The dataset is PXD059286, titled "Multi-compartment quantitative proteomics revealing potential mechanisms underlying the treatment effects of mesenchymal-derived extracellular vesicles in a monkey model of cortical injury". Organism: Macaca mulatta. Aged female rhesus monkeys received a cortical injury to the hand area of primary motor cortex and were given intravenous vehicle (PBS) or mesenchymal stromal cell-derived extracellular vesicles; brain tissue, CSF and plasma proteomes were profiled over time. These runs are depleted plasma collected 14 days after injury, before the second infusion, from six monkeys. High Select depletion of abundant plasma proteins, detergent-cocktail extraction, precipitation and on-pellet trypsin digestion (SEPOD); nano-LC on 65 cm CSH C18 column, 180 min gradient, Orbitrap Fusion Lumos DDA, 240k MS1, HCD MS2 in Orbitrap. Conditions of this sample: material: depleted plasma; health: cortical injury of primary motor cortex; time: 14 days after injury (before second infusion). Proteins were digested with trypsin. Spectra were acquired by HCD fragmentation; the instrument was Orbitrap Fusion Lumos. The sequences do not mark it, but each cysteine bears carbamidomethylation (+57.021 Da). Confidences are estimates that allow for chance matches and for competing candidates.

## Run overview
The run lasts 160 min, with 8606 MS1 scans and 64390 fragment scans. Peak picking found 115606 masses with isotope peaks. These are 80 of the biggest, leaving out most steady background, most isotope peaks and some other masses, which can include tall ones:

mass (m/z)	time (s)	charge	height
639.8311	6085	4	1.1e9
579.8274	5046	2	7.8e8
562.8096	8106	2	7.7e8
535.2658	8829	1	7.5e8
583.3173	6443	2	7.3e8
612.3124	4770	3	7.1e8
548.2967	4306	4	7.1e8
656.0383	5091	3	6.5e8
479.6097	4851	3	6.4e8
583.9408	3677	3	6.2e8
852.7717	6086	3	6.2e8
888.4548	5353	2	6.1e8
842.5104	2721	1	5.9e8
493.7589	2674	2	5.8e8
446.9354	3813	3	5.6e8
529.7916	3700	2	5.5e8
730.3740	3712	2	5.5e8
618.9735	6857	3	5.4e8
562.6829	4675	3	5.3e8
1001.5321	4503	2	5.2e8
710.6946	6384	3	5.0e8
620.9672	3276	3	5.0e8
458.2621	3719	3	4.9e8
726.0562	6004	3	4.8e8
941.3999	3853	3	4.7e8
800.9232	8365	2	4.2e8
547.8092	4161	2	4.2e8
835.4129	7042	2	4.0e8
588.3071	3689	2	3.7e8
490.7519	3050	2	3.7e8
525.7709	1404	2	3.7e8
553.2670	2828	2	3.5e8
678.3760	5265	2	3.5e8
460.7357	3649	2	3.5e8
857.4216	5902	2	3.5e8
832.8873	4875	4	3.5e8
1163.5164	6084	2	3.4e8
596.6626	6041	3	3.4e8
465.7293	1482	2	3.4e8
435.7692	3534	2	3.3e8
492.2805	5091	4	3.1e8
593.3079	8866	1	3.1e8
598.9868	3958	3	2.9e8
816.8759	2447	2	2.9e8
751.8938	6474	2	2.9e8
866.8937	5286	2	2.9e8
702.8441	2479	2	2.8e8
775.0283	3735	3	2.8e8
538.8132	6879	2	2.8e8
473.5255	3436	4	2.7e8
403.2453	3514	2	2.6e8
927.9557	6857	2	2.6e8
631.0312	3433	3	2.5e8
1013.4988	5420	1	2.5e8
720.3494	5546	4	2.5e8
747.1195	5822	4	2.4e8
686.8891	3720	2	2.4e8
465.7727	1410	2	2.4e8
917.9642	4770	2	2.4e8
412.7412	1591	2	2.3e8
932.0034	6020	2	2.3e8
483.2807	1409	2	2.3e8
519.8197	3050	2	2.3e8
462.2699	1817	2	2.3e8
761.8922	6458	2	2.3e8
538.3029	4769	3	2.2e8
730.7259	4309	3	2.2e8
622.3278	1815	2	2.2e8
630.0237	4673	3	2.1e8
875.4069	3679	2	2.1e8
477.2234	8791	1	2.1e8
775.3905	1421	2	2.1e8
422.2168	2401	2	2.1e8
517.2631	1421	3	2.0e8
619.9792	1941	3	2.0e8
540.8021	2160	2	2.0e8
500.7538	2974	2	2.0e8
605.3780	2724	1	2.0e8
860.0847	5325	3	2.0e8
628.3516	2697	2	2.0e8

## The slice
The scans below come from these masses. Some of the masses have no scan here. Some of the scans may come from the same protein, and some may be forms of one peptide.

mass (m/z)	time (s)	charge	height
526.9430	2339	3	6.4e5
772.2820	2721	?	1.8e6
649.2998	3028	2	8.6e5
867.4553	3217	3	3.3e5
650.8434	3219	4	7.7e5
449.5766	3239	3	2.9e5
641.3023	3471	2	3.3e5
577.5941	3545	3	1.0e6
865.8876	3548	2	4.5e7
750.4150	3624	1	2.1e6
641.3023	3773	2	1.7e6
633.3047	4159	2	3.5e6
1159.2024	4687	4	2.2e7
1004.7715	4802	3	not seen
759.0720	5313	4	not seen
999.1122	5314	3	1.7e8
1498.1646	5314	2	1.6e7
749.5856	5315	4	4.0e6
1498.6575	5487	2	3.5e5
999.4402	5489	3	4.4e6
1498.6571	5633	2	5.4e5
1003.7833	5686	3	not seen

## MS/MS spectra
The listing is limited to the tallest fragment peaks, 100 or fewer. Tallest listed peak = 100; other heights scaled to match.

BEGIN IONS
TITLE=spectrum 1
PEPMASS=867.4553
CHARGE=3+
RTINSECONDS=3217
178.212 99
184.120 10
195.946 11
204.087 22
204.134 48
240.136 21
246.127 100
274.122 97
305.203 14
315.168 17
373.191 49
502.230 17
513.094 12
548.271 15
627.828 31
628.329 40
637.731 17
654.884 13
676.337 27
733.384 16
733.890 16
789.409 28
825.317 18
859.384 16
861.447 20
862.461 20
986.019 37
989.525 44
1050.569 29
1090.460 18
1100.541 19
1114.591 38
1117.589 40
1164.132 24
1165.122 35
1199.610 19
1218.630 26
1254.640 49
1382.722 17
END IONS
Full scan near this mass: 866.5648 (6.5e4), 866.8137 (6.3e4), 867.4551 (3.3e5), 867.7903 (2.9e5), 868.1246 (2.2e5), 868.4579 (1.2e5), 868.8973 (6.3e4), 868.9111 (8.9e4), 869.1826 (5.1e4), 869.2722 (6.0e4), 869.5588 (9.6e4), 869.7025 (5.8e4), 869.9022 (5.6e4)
Fragment ions:
mz,ion
204.134,y2 +GK
548.271,y5 +NTE
676.337,y6 +Q
789.409,y7 +L
989.525,y9 +TV
1117.589,y10 +Q
1254.640,y11 +H
627.828,y11^2
1382.722,y12 +K
986.019,y18^2
1114.591,y20^2 +EK
1164.132,y21^2 +V
274.122,b2 +CL
373.191,b3 +V
502.230,b4 +E
1218.630,b11
315.168,y3-H2O
1100.541,y10-NH3
733.384,b13-H2O^2
733.890,b13-NH3^2
246.127,a2
861.447,p-H2O^3
628.329,y11^2 M+1
Best candidate: CLVEKGDVAFVKHQTVLQNTEGK - 99%

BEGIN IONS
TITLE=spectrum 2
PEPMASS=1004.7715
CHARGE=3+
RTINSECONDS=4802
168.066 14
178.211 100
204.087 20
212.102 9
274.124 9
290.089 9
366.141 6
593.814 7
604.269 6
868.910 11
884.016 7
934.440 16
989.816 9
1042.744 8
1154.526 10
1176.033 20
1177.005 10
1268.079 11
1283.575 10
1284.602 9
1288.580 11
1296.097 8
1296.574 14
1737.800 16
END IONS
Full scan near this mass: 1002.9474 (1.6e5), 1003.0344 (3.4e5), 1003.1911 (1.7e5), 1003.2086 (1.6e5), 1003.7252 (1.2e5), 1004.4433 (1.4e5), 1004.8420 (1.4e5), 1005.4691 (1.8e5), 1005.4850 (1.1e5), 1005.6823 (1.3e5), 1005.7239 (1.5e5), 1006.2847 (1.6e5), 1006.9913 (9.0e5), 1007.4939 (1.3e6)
Fragment ions:
mz,ion
934.440,y8
1154.526,y10 +GY
1283.575,y11 +E
1737.800,y15
1176.033,y20^2
1268.079,y22^2 +PS
1296.574,y23^2 +G
274.124,b2 +LC
Best candidate: LCM(ox)GPSPNLCEPN(deam)NKEGYYGYTGAFR - 30% / LCM(ox)GPSPNLCEPNN(deam)KEGYYGYTGAFR - 30% / LCM(ox)GPSPN(deam)LCEPNNKEGYYGYTGAFR - 25%

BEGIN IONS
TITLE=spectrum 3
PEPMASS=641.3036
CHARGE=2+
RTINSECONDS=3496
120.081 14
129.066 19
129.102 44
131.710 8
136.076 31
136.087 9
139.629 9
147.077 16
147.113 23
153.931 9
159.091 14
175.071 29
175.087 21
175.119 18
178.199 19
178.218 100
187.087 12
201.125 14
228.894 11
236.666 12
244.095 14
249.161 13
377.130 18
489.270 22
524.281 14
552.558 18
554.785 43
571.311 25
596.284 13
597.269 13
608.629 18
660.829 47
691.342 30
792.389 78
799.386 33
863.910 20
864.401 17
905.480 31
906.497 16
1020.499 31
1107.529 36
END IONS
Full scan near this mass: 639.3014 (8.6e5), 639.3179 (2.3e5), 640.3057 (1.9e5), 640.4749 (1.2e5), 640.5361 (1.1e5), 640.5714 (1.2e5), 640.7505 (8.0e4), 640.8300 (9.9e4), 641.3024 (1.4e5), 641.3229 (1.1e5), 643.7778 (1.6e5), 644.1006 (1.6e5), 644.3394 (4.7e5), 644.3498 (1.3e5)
Fragment ions:
mz,ion
147.113,y1 +K
489.270,y4 +DNL
691.342,y5 +W(ox)
792.389,y6 +T
905.480,y7 +L
1020.499,y8 +D
1107.529,y9 +S
175.071,b2 +SS
377.130,b4 +SD
129.102,y1-H2O
244.095,b3-H2O
147.077,a2
159.091,immonium W
Best candidate: SSSDLTW(ox)DNLK - 90%

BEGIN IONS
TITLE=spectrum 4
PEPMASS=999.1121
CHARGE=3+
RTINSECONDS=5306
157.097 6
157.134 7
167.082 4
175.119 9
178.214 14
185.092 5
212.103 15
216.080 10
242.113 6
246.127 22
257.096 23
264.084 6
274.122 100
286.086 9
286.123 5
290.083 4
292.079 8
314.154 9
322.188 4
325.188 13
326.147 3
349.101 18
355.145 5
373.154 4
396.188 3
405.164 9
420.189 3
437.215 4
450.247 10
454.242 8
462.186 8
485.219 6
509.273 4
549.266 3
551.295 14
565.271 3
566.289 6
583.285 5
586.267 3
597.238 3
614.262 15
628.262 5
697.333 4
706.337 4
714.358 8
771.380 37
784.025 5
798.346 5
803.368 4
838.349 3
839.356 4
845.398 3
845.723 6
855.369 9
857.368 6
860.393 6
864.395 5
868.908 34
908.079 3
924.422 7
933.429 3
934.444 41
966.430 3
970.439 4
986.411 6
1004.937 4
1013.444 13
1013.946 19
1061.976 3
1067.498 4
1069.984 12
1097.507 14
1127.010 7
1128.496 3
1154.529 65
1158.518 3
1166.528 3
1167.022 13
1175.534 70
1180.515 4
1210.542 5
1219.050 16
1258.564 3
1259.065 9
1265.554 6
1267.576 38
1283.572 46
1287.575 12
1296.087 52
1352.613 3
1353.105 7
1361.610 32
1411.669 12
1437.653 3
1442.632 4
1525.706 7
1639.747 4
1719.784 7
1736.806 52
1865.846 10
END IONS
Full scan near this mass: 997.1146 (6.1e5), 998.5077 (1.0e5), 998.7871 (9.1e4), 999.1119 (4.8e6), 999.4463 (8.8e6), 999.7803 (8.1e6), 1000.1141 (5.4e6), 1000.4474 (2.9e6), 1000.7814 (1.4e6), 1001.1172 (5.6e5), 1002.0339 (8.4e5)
Fragment ions:
mz,ion
175.119,y1 +R
322.188,y2 +F
450.247,y4 +GA
551.295,y5 +T
714.358,y6 +Y
771.380,y7 +G
934.444,y8 +Y
1097.507,y9 +Y
1154.529,y10 +G
1283.572,y11 +E
1411.669,y12 +K
706.337,y12^2
1525.706,y13 +N
1639.747,y14 +N
1736.806,y15 +P
868.908,y15^2
1865.846,y16 +E
933.429,y16^2
1013.444,y17^2 +C
1069.984,y18^2 +L
1127.010,y19^2 +N
1175.534,y20^2 +P
1219.050,y21^2 +S
1267.576,y22^2 +P
1296.087,y23^2 +G
864.395,y23^3
1361.610,y24^2 +M
908.079,y24^3
274.122,b2 +LC
405.164,b3 +M
462.186,b4 +G
857.368,b8
697.333,y6-NH3
1265.554,y11-H2O
1719.784,y15-NH3
860.393,y15-NH3^2
924.422,y16-H2O^2
1004.937,y17-NH3^2
1166.528,y20-H2O^2
1167.022,y20-NH3^2
1210.542,y21-NH3^2
1258.564,y22-H2O^2
1259.065,y22-NH3^2
1287.575,y23-NH3^2
1352.613,y24-H2O^2
1353.105,y24-NH3^2
628.262,b6-H2O
839.356,b8-H2O
246.127,a2
157.097,PS-CO internal
167.082,PS-H2O internal
185.092,PS internal
212.103,PN internal
242.113,GPS internal
264.084,CM-CO internal
286.123,MGP internal
290.083,CE internal
292.079,CM internal
325.188,PNL internal
326.147,PNN internal
349.101,CMG internal
373.154,MGPS internal
396.188,PSPN internal
454.242,PNNK internal
485.219,PNLC internal
509.273,PSPNL internal
583.285,PNNKE internal
614.262,PNLCE internal
1013.946,y17^2 M+1
Best candidate: LCMGPSPNLCEPNNKEGYYGYTGAFR - 99%

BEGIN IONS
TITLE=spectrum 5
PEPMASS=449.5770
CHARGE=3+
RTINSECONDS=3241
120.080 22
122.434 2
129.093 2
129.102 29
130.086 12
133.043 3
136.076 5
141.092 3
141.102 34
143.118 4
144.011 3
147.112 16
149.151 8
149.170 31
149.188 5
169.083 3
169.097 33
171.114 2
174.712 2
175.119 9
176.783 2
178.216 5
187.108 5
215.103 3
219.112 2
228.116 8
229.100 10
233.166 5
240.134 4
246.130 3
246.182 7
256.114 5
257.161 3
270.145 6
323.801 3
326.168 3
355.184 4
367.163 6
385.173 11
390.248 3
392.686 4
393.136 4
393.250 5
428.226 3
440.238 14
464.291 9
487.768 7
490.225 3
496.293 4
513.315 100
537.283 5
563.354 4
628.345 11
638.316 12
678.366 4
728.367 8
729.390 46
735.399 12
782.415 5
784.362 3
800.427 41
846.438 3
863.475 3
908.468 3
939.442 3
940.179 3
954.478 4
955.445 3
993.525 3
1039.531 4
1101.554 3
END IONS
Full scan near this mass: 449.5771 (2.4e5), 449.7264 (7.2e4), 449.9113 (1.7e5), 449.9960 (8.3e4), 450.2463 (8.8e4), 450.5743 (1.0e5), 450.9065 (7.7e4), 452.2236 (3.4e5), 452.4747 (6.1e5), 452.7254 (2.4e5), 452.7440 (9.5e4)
Fragment ions:
mz,ion
147.112,y1 +K
246.182,y2 +V
393.250,y3 +F
464.291,y4 +A
563.354,y5 +V
735.399,y7 +GD
487.768,y9^2 +E(-h2o)K
784.362,b7
392.686,b7^2
954.478,b9 +VA
1101.554,b10 +F
129.102,y1-H2O
130.086,y1-NH3
256.114,b2-H2O
355.184,b3-H2O
326.168,b6-H2O^2
133.043,a1
246.130,a2
120.080,immonium F
Best candidate: CLVE(-h2o)KGDVAFVK - 80%

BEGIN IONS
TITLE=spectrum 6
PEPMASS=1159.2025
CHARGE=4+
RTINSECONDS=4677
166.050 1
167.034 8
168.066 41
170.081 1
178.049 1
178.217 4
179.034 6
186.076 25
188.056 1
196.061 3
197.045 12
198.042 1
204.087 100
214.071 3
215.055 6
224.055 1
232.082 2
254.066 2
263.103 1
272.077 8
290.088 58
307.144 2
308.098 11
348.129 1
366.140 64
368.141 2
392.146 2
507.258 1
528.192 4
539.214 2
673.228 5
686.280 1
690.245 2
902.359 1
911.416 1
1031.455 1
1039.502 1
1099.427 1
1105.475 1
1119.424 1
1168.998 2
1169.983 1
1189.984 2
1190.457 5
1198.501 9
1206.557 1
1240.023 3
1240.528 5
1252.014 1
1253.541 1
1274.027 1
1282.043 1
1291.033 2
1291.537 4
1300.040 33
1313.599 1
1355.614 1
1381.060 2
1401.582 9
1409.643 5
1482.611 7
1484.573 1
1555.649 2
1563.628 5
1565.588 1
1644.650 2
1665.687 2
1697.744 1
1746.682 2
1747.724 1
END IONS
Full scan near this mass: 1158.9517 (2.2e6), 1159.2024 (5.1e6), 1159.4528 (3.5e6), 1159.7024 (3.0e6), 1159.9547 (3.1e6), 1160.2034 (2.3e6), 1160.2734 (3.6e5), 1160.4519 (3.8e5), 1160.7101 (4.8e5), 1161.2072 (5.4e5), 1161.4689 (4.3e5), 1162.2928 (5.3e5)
Fragment ions:
mz,ion
307.144,y2 +CK
507.258,y4 +SL
263.103,b2 +FD
392.146,b3 +E
539.214,b4 +F
686.280,b5 +F
902.359,b7 +SE
1119.424,b9 +GC
1190.457,b10 +A
168.066,HexNAc-2H2O
186.076,HexNAc-H2O
204.087,HexNAc
290.088,NeuGc-H2O
308.098,NeuGc
366.140,HexHexNAc
528.192,Hex2HexNAc
1198.501,Y0^2
1300.040,Y1^2
1401.582,Y2^2
1482.611,Y3^2
1563.628,Y4^2
1644.650,Y5^2
Best candidate: FDEFFSEGCAPGSEKN(HexNAc4Hex5NeuGc2)SSLCK at M+1 - 90%

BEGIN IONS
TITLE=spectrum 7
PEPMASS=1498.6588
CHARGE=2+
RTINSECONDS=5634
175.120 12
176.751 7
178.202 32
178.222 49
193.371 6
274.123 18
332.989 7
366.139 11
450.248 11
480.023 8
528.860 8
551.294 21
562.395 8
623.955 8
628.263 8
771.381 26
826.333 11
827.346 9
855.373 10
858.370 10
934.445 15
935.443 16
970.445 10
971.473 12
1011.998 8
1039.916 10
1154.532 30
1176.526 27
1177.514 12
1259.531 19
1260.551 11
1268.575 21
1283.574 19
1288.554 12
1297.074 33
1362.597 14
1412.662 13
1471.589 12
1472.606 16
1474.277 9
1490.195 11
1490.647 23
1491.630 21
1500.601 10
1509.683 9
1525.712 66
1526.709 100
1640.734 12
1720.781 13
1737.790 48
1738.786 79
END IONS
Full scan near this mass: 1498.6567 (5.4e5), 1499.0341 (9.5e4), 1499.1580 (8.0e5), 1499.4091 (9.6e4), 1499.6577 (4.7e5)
Compared with scan 4, the neutral mass is about 0.99 Da heavier. The peaks in common include scan 4's y1, y4, y5, y7, y8, y10, y11 and y13. Moved by the same mass: scan 4's y14 to 1640.734, y15 to 1737.790.
Fragment ions:
mz,ion
175.120,y1 +R
450.248,y4 +GAF
551.294,y5 +T
771.381,y7 +GY
934.445,y8 +Y
1154.532,y10 +GY
1283.574,y11 +E
1525.712,y13 +NK
1640.734,y14 +N(deam)
1737.790,y15 +P
274.123,b2 +LC
970.445,b9
1259.531,b11 +CE
1720.781,y15-NH3
628.263,b6-H2O
935.443,y8 M+1
1526.709,y13 M+1
1738.786,y15 M+1
Best candidate: LCMGPSPNLCEPN(deam)NKEGYYGYTGAFR - 80%

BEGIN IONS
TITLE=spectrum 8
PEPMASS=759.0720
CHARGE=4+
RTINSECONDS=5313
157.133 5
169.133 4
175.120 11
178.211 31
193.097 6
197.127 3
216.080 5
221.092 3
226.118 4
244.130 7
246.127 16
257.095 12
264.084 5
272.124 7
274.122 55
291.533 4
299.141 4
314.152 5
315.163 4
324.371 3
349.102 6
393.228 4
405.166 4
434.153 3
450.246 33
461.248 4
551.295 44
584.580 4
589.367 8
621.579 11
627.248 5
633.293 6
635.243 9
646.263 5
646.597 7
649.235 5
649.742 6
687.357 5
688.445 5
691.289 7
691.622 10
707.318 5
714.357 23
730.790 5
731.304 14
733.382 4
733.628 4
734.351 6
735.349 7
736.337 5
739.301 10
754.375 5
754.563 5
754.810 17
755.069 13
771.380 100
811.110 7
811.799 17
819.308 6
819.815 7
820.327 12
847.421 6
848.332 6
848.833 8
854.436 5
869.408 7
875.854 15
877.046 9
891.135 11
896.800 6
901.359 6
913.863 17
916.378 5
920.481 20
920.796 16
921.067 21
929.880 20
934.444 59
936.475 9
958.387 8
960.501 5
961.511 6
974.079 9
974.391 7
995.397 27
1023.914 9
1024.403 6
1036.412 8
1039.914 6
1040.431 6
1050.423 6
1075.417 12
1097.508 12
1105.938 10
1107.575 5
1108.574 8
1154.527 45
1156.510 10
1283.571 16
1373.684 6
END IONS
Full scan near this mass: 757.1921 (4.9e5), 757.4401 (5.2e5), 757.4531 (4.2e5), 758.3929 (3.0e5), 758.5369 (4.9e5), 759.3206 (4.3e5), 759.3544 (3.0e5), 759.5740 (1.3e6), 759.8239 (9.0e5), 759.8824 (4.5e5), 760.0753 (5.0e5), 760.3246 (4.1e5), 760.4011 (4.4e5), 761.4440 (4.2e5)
Relative to scan 4, this peptide measures about 37.94 Da heavier. Recurring here: scan 4's y4, y5, y6, y7, y8, y9, y10 and y11. Shifted by that mass, divided by the ion's charge: that scan's y23^3 to 877.046.
Fragment ions:
mz,ion
175.120,y1 +R
393.228,y3 +AF
450.246,y4 +G
551.295,y5 +T
714.357,y6 +Y
771.380,y7 +G
934.444,y8 +Y
1097.508,y9 +Y
1154.527,y10 +G
1283.571,y11 +E
877.046,y23^3
974.079,y25^3 +CM
274.122,b2 +LC
405.166,b3 +M
646.263,b6 +GPS
875.854,b15^2
1050.423,b18^2 +EGY
1023.914,y17-NH3^2
246.127,a2
754.563,p-H2O^4
754.810,p-NH3^4
193.097,GY-CO internal
221.092,GY internal
349.102,CMG internal
Best candidate: LCMGPSPNLCEPNNKEGYYGYTGAFR with a calcium ion in place of two protons (+37.947 Da); the site is not settled - 90%

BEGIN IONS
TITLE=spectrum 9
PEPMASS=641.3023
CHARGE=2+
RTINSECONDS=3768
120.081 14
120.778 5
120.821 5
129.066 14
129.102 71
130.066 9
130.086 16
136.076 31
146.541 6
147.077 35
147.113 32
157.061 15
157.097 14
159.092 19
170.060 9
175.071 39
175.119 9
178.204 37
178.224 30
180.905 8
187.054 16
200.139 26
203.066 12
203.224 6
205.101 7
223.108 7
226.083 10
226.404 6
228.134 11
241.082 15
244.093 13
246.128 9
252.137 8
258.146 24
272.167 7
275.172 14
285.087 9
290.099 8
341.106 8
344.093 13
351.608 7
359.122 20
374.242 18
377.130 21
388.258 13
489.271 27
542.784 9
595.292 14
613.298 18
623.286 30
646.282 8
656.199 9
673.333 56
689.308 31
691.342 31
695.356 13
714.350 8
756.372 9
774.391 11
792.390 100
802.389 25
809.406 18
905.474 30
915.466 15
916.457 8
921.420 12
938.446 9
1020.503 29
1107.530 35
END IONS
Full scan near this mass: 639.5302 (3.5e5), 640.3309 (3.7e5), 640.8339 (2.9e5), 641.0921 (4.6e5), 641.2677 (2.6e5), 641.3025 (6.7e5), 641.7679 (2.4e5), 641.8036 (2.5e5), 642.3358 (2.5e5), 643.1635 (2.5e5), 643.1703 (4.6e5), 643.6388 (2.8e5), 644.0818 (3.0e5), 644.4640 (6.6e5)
Same precursor as scan 3, but 5 min later. Recurring here: that scan's b4, y1, y4, y5, y6, y7, y8 and y9.
Fragment ions:
mz,ion
147.113,y1 +K
374.242,y3 +NL
489.271,y4 +D
691.342,y5 +W(ox)
792.390,y6 +T
905.474,y7 +L
1020.503,y8 +D
1107.530,y9 +S
175.071,b2 +SS
377.130,b4 +SD
129.102,y1-H2O
130.086,y1-NH3
673.333,y5-H2O
157.061,b2-H2O
244.093,b3-H2O
359.122,b4-H2O
147.077,a2
200.139,NL-CO internal
203.066,SD internal
228.134,NL internal
290.099,SSD internal
159.092,immonium W
Best candidate: SSSDLTW(ox)DNLK - 90%

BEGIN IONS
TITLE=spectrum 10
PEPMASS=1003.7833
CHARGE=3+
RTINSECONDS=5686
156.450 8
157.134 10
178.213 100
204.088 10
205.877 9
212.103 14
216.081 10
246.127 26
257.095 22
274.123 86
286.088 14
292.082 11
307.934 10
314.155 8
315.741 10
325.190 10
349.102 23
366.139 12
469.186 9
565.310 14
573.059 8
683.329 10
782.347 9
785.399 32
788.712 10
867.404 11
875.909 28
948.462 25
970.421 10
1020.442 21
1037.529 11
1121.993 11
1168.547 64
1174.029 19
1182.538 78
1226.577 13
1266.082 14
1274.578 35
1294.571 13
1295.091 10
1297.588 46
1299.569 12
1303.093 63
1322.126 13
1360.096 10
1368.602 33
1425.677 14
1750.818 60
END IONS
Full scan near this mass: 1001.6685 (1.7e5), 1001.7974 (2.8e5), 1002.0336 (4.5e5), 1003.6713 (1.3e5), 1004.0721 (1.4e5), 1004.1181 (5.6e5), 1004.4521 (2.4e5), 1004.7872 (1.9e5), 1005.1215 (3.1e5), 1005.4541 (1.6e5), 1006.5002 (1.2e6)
Fragment ions:
mz,ion
565.310,y5
785.399,y7 +GY
948.462,y8 +Y
1168.547,y10 +GY
1297.588,y11 +E
1425.677,y12 +K
1750.818,y15 +PNN
875.909,y15^2
1020.442,y17^2 +CE
1182.538,y20^2 +PNL
1274.578,y22^2 +PS
1303.093,y23^2 +G
1368.602,y24^2 +M
274.123,b2 +LC
867.404,y15-NH3^2
1174.029,y20-NH3^2
1266.082,y22-NH3^2
1294.571,y23-NH3^2
1360.096,y24-NH3^2
246.127,a2
212.103,PN internal
325.190,PNL internal
349.102,CMG internal
Best candidate: LCMGPSPNLCEPNNKEGYYGYTGAFR(me) - 35%

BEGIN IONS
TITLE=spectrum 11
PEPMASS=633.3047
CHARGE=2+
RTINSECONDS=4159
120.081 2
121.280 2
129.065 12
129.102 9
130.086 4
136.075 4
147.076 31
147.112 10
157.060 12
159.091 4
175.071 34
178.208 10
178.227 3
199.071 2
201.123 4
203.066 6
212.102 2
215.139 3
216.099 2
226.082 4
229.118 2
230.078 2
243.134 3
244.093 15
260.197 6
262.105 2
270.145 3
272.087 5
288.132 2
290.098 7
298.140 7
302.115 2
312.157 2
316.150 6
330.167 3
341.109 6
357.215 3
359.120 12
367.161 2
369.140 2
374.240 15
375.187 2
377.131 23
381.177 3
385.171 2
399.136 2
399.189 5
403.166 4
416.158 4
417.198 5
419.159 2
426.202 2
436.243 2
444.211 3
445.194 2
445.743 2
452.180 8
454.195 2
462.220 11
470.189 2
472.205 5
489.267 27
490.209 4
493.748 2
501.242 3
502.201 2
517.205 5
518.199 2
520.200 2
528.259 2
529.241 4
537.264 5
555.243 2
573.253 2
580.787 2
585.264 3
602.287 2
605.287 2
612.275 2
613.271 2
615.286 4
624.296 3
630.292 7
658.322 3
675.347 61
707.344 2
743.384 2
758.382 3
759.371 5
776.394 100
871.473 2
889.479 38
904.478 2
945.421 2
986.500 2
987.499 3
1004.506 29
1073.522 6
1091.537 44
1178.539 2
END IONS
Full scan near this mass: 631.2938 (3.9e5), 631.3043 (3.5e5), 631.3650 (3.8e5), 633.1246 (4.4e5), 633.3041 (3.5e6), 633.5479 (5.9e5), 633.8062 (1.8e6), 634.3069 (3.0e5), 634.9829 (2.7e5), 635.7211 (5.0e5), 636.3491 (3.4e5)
Relative to scan 9, the neutral mass is about 16.00 Da lighter. Shared peaks include that scan's b2, b4, y1, y3 and y4. Shifted by that mass: that scan's y5 to 675.347, y6 to 776.394, y7 to 889.479, y8 to 1004.506, y9 to 1091.537.
Fragment ions:
mz,ion
147.112,y1 +K
260.197,y2 +L
374.240,y3 +N
489.267,y4 +D
675.347,y5 +W
776.394,y6 +T
889.479,y7 +L
1004.506,y8 +D
1091.537,y9 +S
175.071,b2 +SS
262.105,b3 +S
377.131,b4 +D
490.209,b5 +L
129.102,y1-H2O
130.086,y1-NH3
357.215,y3-NH3
658.322,y5-NH3
758.382,y6-H2O
759.371,y6-NH3
871.473,y7-H2O
986.500,y8-H2O
493.748,y8-H2O^2
1073.522,y9-H2O
537.264,y9-H2O^2
580.787,y10-H2O^2
157.060,b2-H2O
244.093,b3-H2O
359.120,b4-H2O
472.205,b5-H2O
573.253,b6-H2O
147.076,a2
462.220,a5
624.296,p-H2O^2
201.123,DL-CO internal
203.066,SD internal
215.139,LT internal
229.118,DL internal
230.078,DN internal
272.087,SSD-H2O internal
288.132,TW internal
290.098,SSD internal
298.140,SDL-H2O internal
302.115,WD internal
312.157,DLT-H2O internal
316.150,SDL internal
330.167,DLT internal
416.158,WDN internal
417.198,SDLT internal
517.205,TWDN internal
529.241,WDNL internal
159.091,immonium W
Best candidate: SSSDLTWDNLK - 99%

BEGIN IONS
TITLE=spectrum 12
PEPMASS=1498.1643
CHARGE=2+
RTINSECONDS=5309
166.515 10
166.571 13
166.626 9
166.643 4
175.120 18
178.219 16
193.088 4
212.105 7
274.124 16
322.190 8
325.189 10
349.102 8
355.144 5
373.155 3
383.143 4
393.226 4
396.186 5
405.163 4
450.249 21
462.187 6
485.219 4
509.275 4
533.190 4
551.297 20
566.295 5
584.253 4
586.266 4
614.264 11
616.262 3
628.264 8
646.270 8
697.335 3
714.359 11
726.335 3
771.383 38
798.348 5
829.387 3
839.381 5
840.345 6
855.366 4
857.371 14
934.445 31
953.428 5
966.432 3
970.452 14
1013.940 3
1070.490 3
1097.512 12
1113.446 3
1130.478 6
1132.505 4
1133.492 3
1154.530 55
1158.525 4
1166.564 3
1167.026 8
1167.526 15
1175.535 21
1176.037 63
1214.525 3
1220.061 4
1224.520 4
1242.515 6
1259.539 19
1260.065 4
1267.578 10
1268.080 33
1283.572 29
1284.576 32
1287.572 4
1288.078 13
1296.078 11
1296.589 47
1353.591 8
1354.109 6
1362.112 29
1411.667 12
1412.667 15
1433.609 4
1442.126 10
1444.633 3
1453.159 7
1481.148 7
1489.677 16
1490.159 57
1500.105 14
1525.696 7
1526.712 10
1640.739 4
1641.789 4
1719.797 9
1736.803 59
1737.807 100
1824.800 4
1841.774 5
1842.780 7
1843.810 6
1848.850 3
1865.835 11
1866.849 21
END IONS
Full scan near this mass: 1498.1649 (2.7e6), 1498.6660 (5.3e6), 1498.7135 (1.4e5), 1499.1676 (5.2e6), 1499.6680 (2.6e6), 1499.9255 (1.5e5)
The same neutral mass as scan 4, in a different charge state and at about the same time. Shared peaks include that scan's y11, y12, y13, y15, y16, y20^2, y22^2 and y23^2.
Fragment ions:
mz,ion
175.120,y1 +R
322.190,y2 +F
393.226,y3 +A
450.249,y4 +G
551.297,y5 +T
714.359,y6 +Y
771.383,y7 +G
934.445,y8 +Y
1097.512,y9 +Y
1154.530,y10 +G
1283.572,y11 +E
1411.667,y12 +K
1525.696,y13 +N
1736.803,y15 +PN
1865.835,y16 +E
1175.535,y20^2
1267.578,y22^2 +PS
1296.078,y23^2 +G
274.124,b2 +LC
405.163,b3 +M
462.187,b4 +G
646.270,b6 +PS
857.371,b8 +PN
970.452,b9 +L
1130.478,b10 +C
1259.539,b11 +E
1841.774,b16
697.335,y6-NH3
1719.797,y15-NH3
1848.850,y16-NH3
1167.026,y20-NH3^2
1287.572,y23-NH3^2
628.264,b6-H2O
840.345,b8-NH3
953.428,b9-NH3
1113.446,b10-NH3
1242.515,b11-NH3
1824.800,b16-NH3
1214.525,b21-NH3^2
1489.677,p-NH3^2
212.105,PN internal
325.189,PNL internal
349.102,CMG internal
373.155,MGPS internal
396.186,PSPN internal
485.219,PNLC internal
509.275,PSPNL internal
614.264,PNLCE internal
1167.526,y20-NH3^2 M+1
1284.576,y11 M+1
1288.078,y23-NH3^2 M+1
1412.667,y12 M+1
1526.712,y13 M+1
1737.807,y15 M+1
1842.780,b16 M+1
1866.849,y16 M+1
Best candidate: LCMGPSPNLCEPNNKEGYYGYTGAFR - 99%

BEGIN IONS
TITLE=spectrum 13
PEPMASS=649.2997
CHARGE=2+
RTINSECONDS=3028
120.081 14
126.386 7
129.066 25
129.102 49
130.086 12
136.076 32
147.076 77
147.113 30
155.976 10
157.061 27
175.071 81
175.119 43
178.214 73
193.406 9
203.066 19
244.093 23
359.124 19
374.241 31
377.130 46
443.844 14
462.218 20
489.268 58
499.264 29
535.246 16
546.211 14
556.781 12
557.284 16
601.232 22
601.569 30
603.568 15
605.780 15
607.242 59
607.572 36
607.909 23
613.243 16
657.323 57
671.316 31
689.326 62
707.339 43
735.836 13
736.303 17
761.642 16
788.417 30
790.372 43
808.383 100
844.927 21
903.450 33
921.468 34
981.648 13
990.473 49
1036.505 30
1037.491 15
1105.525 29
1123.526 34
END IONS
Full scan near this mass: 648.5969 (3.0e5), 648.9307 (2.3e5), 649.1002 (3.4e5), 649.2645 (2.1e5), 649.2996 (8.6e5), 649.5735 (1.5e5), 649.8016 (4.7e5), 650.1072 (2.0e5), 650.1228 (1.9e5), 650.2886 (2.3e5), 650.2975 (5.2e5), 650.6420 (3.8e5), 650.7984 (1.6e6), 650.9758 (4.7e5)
Relative to scan 11, this peptide measures about 31.99 Da heavier. Shared peaks include scan 11's b2, b4, y1, y3 and y4. Moved by the same mass: scan 11's y5 to 707.339, y6 to 808.383, y7 to 921.468, y9 to 1123.526.
Fragment ions:
mz,ion
147.113,y1 +K
374.241,y3 +NL
489.268,y4 +D
707.339,y5 +W(diox)
808.383,y6 +T
921.468,y7 +L
1123.526,y9 +SD
605.780,y10^2 +S
175.071,b2 +SS
377.130,b4 +SD
129.102,y1-H2O
130.086,y1-NH3
689.326,y5-H2O
790.372,y6-H2O
903.450,y7-H2O
1105.525,y9-H2O
157.061,b2-H2O
244.093,b3-H2O
147.076,a2
203.066,SD internal
Best candidate: SSSDLTW(diox)DNLK - 90%

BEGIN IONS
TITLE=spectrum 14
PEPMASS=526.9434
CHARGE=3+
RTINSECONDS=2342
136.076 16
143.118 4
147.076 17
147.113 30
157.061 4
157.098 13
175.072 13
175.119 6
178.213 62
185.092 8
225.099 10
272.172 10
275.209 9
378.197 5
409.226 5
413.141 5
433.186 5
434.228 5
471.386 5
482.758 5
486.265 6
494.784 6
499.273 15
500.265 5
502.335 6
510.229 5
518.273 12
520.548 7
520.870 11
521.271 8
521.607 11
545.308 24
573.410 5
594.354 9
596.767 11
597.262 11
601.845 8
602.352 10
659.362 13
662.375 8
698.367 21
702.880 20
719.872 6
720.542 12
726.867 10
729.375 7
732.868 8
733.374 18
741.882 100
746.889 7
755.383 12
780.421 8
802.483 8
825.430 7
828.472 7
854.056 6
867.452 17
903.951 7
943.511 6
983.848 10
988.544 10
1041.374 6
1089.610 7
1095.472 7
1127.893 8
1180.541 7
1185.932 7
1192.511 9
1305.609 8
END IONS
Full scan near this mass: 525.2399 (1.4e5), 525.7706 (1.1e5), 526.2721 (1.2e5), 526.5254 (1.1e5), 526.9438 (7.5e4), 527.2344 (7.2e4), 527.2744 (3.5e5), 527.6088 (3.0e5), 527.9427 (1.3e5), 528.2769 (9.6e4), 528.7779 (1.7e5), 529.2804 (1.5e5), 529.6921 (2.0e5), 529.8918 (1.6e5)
Compared with scan 11, the neutral mass is about 313.21 Da heavier. The peaks in common include that scan's b2 and y1. Moved by the same mass: that scan's y2 to 573.410 (y5 here), y4 to 802.483 (y7 here), y6 to 1089.610 (y9 here).
Fragment ions:
mz,ion
147.113,y1 +K
275.209,y2 +K
573.410,y5 +LKG
802.483,y7 +DN
494.784,y8^2 +W
1089.610,y9 +T
545.308,y9^2
601.845,y10^2 +L
659.362,y11^2 +D
702.880,y12^2 +S
175.072,b2 +SS
486.265,y8-NH3^2
157.061,b2-H2O
147.076,a2
521.271,p-NH3^3
521.607,p-NH3^3 M+1
602.352,y10^2 M+1
Best candidate: SSSDLTWDNLKGKK - 99%

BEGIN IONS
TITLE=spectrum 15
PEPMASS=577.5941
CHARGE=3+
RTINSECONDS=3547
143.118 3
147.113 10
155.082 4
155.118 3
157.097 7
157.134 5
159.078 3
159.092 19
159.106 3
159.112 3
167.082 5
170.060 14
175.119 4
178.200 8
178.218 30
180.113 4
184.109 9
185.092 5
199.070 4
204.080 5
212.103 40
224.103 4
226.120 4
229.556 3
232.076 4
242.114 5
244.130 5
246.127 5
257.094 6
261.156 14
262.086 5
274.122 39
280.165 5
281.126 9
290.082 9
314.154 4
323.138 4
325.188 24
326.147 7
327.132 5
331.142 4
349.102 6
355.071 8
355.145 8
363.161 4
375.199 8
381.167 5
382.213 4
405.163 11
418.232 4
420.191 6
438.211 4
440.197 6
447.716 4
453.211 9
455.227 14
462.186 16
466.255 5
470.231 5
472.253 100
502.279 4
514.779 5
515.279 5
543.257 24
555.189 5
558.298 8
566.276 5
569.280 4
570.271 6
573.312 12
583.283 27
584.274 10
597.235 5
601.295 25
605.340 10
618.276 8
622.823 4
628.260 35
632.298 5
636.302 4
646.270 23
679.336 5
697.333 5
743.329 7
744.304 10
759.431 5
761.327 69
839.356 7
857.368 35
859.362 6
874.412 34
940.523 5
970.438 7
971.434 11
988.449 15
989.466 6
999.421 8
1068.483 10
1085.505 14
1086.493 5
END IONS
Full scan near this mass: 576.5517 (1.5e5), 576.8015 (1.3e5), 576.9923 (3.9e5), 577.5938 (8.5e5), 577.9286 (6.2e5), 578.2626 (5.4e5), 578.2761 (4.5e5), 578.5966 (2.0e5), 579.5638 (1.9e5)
Against scan 12, the neutral mass is about 1264.55 Da lighter. Recurring here: that scan's b2, b3, b4, b6 and b8. Moved by the same mass, divided by the ion's charge: that scan's y12 to 147.113 (y1 here), y15 to 472.253 (y4 here), y16 to 601.295 (y5 here), y20^2 to 543.257 (y9^2 here).
Fragment ions:
mz,ion
147.113,y1 +K
261.156,y2 +N
375.199,y3 +N
472.253,y4 +P
601.295,y5 +E
761.327,y6 +C
381.167,y6^2
874.412,y7 +L
988.449,y8 +N
1085.505,y9 +P
543.257,y9^2
274.122,b2 +LC
405.163,b3 +M
462.186,b4 +G
646.270,b6 +PS
743.329,b7 +P
857.368,b8 +N
244.130,y2-NH3
455.227,y4-NH3
583.283,y5-H2O
584.274,y5-NH3
744.304,y6-NH3
971.434,y8-NH3
1068.483,y9-NH3
628.260,b6-H2O
839.356,b8-H2O
246.127,a2
618.276,a6
155.082,GP internal
157.097,PS-CO internal
167.082,PS-H2O internal
184.109,PN-CO internal
185.092,PS internal
212.103,PN internal
224.103,GPS-H2O internal
242.114,GPS internal
262.086,CE-CO internal
290.082,CE internal
325.188,PNL internal
326.147,PNN internal
349.102,CMG internal
Best candidate: LCMGPSPNLCEPNNK - 99%

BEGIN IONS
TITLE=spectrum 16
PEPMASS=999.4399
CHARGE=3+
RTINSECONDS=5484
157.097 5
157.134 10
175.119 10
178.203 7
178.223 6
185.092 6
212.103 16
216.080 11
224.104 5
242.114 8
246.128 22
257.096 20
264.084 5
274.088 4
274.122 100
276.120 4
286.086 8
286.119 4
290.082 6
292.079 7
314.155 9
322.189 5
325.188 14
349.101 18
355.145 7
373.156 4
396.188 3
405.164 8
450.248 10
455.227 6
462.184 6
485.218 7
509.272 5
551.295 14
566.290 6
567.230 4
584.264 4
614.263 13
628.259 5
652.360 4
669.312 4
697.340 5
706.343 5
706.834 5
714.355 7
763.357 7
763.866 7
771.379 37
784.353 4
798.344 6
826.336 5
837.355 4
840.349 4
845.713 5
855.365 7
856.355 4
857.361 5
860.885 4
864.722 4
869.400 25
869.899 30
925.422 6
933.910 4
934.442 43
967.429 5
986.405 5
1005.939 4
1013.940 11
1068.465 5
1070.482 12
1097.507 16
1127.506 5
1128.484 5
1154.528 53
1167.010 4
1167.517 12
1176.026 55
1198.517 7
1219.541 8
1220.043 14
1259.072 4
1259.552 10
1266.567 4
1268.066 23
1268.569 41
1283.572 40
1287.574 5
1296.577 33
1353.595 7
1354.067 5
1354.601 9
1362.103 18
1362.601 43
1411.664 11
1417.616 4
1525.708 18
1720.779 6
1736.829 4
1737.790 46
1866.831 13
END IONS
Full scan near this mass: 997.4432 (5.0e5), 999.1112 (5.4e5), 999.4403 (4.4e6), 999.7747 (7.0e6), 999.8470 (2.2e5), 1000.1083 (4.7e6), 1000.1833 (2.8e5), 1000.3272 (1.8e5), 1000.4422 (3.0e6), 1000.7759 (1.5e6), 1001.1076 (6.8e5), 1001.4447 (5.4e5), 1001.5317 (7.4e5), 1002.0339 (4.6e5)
Compared with scan 4, this peptide measures about 0.98 Da heavier. The peaks in common include scan 4's y7, y8, y9, y10, y11, y12, y12^2 and y13. Moved by the same mass, divided by the ion's charge: scan 4's y15 to 1737.790, y15^2 to 869.400, y16 to 1866.831, y17^2 to 1013.940, y18^2 to 1070.482.
Fragment ions:
mz,ion
175.119,y1 +R
322.189,y2 +F
450.248,y4 +GA
551.295,y5 +T
714.355,y6 +Y
771.379,y7 +G
934.442,y8 +Y
1097.507,y9 +Y
1154.528,y10 +G
1283.572,y11 +E
1411.664,y12 +K
706.343,y12^2
1525.708,y13 +N
763.357,y13^2
1737.790,y15 +PN(deam)
869.400,y15^2
1866.831,y16 +E
1013.940,y17^2 +C
1070.482,y18^2 +L
1127.506,y19^2 +N
1176.026,y20^2 +P
1219.541,y21^2 +S
1268.066,y22^2 +P
1296.577,y23^2 +G
864.722,y23^3
1362.103,y24^2 +M
274.122,b2 +LC
405.164,b3 +M
462.184,b4 +G
857.361,b8
860.885,y15-NH3^2
1167.010,y20-H2O^2
1167.517,y20-NH3^2
1259.072,y22-H2O^2
1259.552,y22-NH3^2
1287.574,y23-H2O^2
1353.595,y24-NH3^2
628.259,b6-H2O
246.128,a2
157.097,PS-CO internal
185.092,PS internal
212.103,PN internal
224.104,GPS-H2O internal
242.114,GPS internal
264.084,CM-CO internal
290.082,CE internal
292.079,CM internal
325.188,PNL internal
349.101,CMG internal
373.156,MGPS internal
396.188,PSPN internal
455.227,PN(deam)NK internal
485.218,PNLC internal
509.272,PSPNL internal
584.264,PN(deam)NKE internal
614.263,PNLCE internal
869.899,y15^2 M+1
1220.043,y21^2 M+1
1268.569,y22^2 M+1
1362.601,y24^2 M+1
Best candidate: LCMGPSPNLCEPN(deam)NKEGYYGYTGAFR - 95%

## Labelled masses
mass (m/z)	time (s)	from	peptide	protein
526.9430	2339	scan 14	SSSDLTWDNLKGKK	Serotransferrin (A0A5K1UJL3)
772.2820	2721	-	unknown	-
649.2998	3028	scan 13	SSSDLTW(diox)DNLK	Serotransferrin (A0A5K1UJL3)
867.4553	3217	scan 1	CLVEKGDVAFVKHQTVLQNTEGK	Serotransferrin (A0A5K1UJL3)
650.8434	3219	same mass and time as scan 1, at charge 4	CLVEKGDVAFVKHQTVLQNTEGK	Serotransferrin (A0A5K1UJL3)
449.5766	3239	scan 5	CLVE(-h2o)KGDVAFVK (uncertain)	Serotransferrin (A0A5K1UJL3), if the peptide is right
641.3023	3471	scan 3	SSSDLTW(ox)DNLK	Serotransferrin (A0A5K1UJL3)
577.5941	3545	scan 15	LCMGPSPNLCEPNNK	Serotransferrin (A0A5K1UJL3)
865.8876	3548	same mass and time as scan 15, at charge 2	LCMGPSPNLCEPNNK	Serotransferrin (A0A5K1UJL3)
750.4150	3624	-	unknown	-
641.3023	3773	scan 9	SSSDLTW(ox)DNLK	Serotransferrin (A0A5K1UJL3)
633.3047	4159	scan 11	SSSDLTWDNLK	Serotransferrin (A0A5K1UJL3)
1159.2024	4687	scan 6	FDEFFSEGCAPGSEKN(HexNAc4Hex5NeuGc2)SSLCK at M+1	Serotransferrin (A0A5K1UJL3)
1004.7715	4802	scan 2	LCM(ox)GPSPNLCEPN(deam)NKEGYYGYTGAFR (site uncertain)	Serotransferrin (A0A5K1UJL3)
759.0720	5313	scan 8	LCMGPSPNLCEPNNKEGYYGYTGAFR with a calcium ion in place of two protons (+37.947 Da); the site is not settled	Serotransferrin (A0A5K1UJL3)
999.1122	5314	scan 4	LCMGPSPNLCEPNNKEGYYGYTGAFR	Serotransferrin (A0A5K1UJL3)
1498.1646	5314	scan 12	LCMGPSPNLCEPNNKEGYYGYTGAFR	Serotransferrin (A0A5K1UJL3)
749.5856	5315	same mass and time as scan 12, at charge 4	LCMGPSPNLCEPNNKEGYYGYTGAFR	Serotransferrin (A0A5K1UJL3)
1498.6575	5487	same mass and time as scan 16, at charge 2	LCMGPSPNLCEPN(deam)NKEGYYGYTGAFR	Serotransferrin (A0A5K1UJL3)
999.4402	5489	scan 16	LCMGPSPNLCEPN(deam)NKEGYYGYTGAFR	Serotransferrin (A0A5K1UJL3)
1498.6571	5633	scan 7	LCMGPSPNLCEPN(deam)NKEGYYGYTGAFR (uncertain)	Serotransferrin (A0A5K1UJL3), if the peptide is right
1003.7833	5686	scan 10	LCMGPSPNLCEPNNKEGYYGYTGAFR(me) (only a guess)	Serotransferrin (A0A5K1UJL3), if the peptide is right

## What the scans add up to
- Scans 1, 2, 3, 4, 6, 8, 9, 11, 12, 13, 14, 15 and 16: 6 peptides of Serotransferrin (TF, A0A5K1UJL3). These scans cover residues 454-467 and 495-564 of its 698 residues. Scans 5, 7 and 10 may belong here too.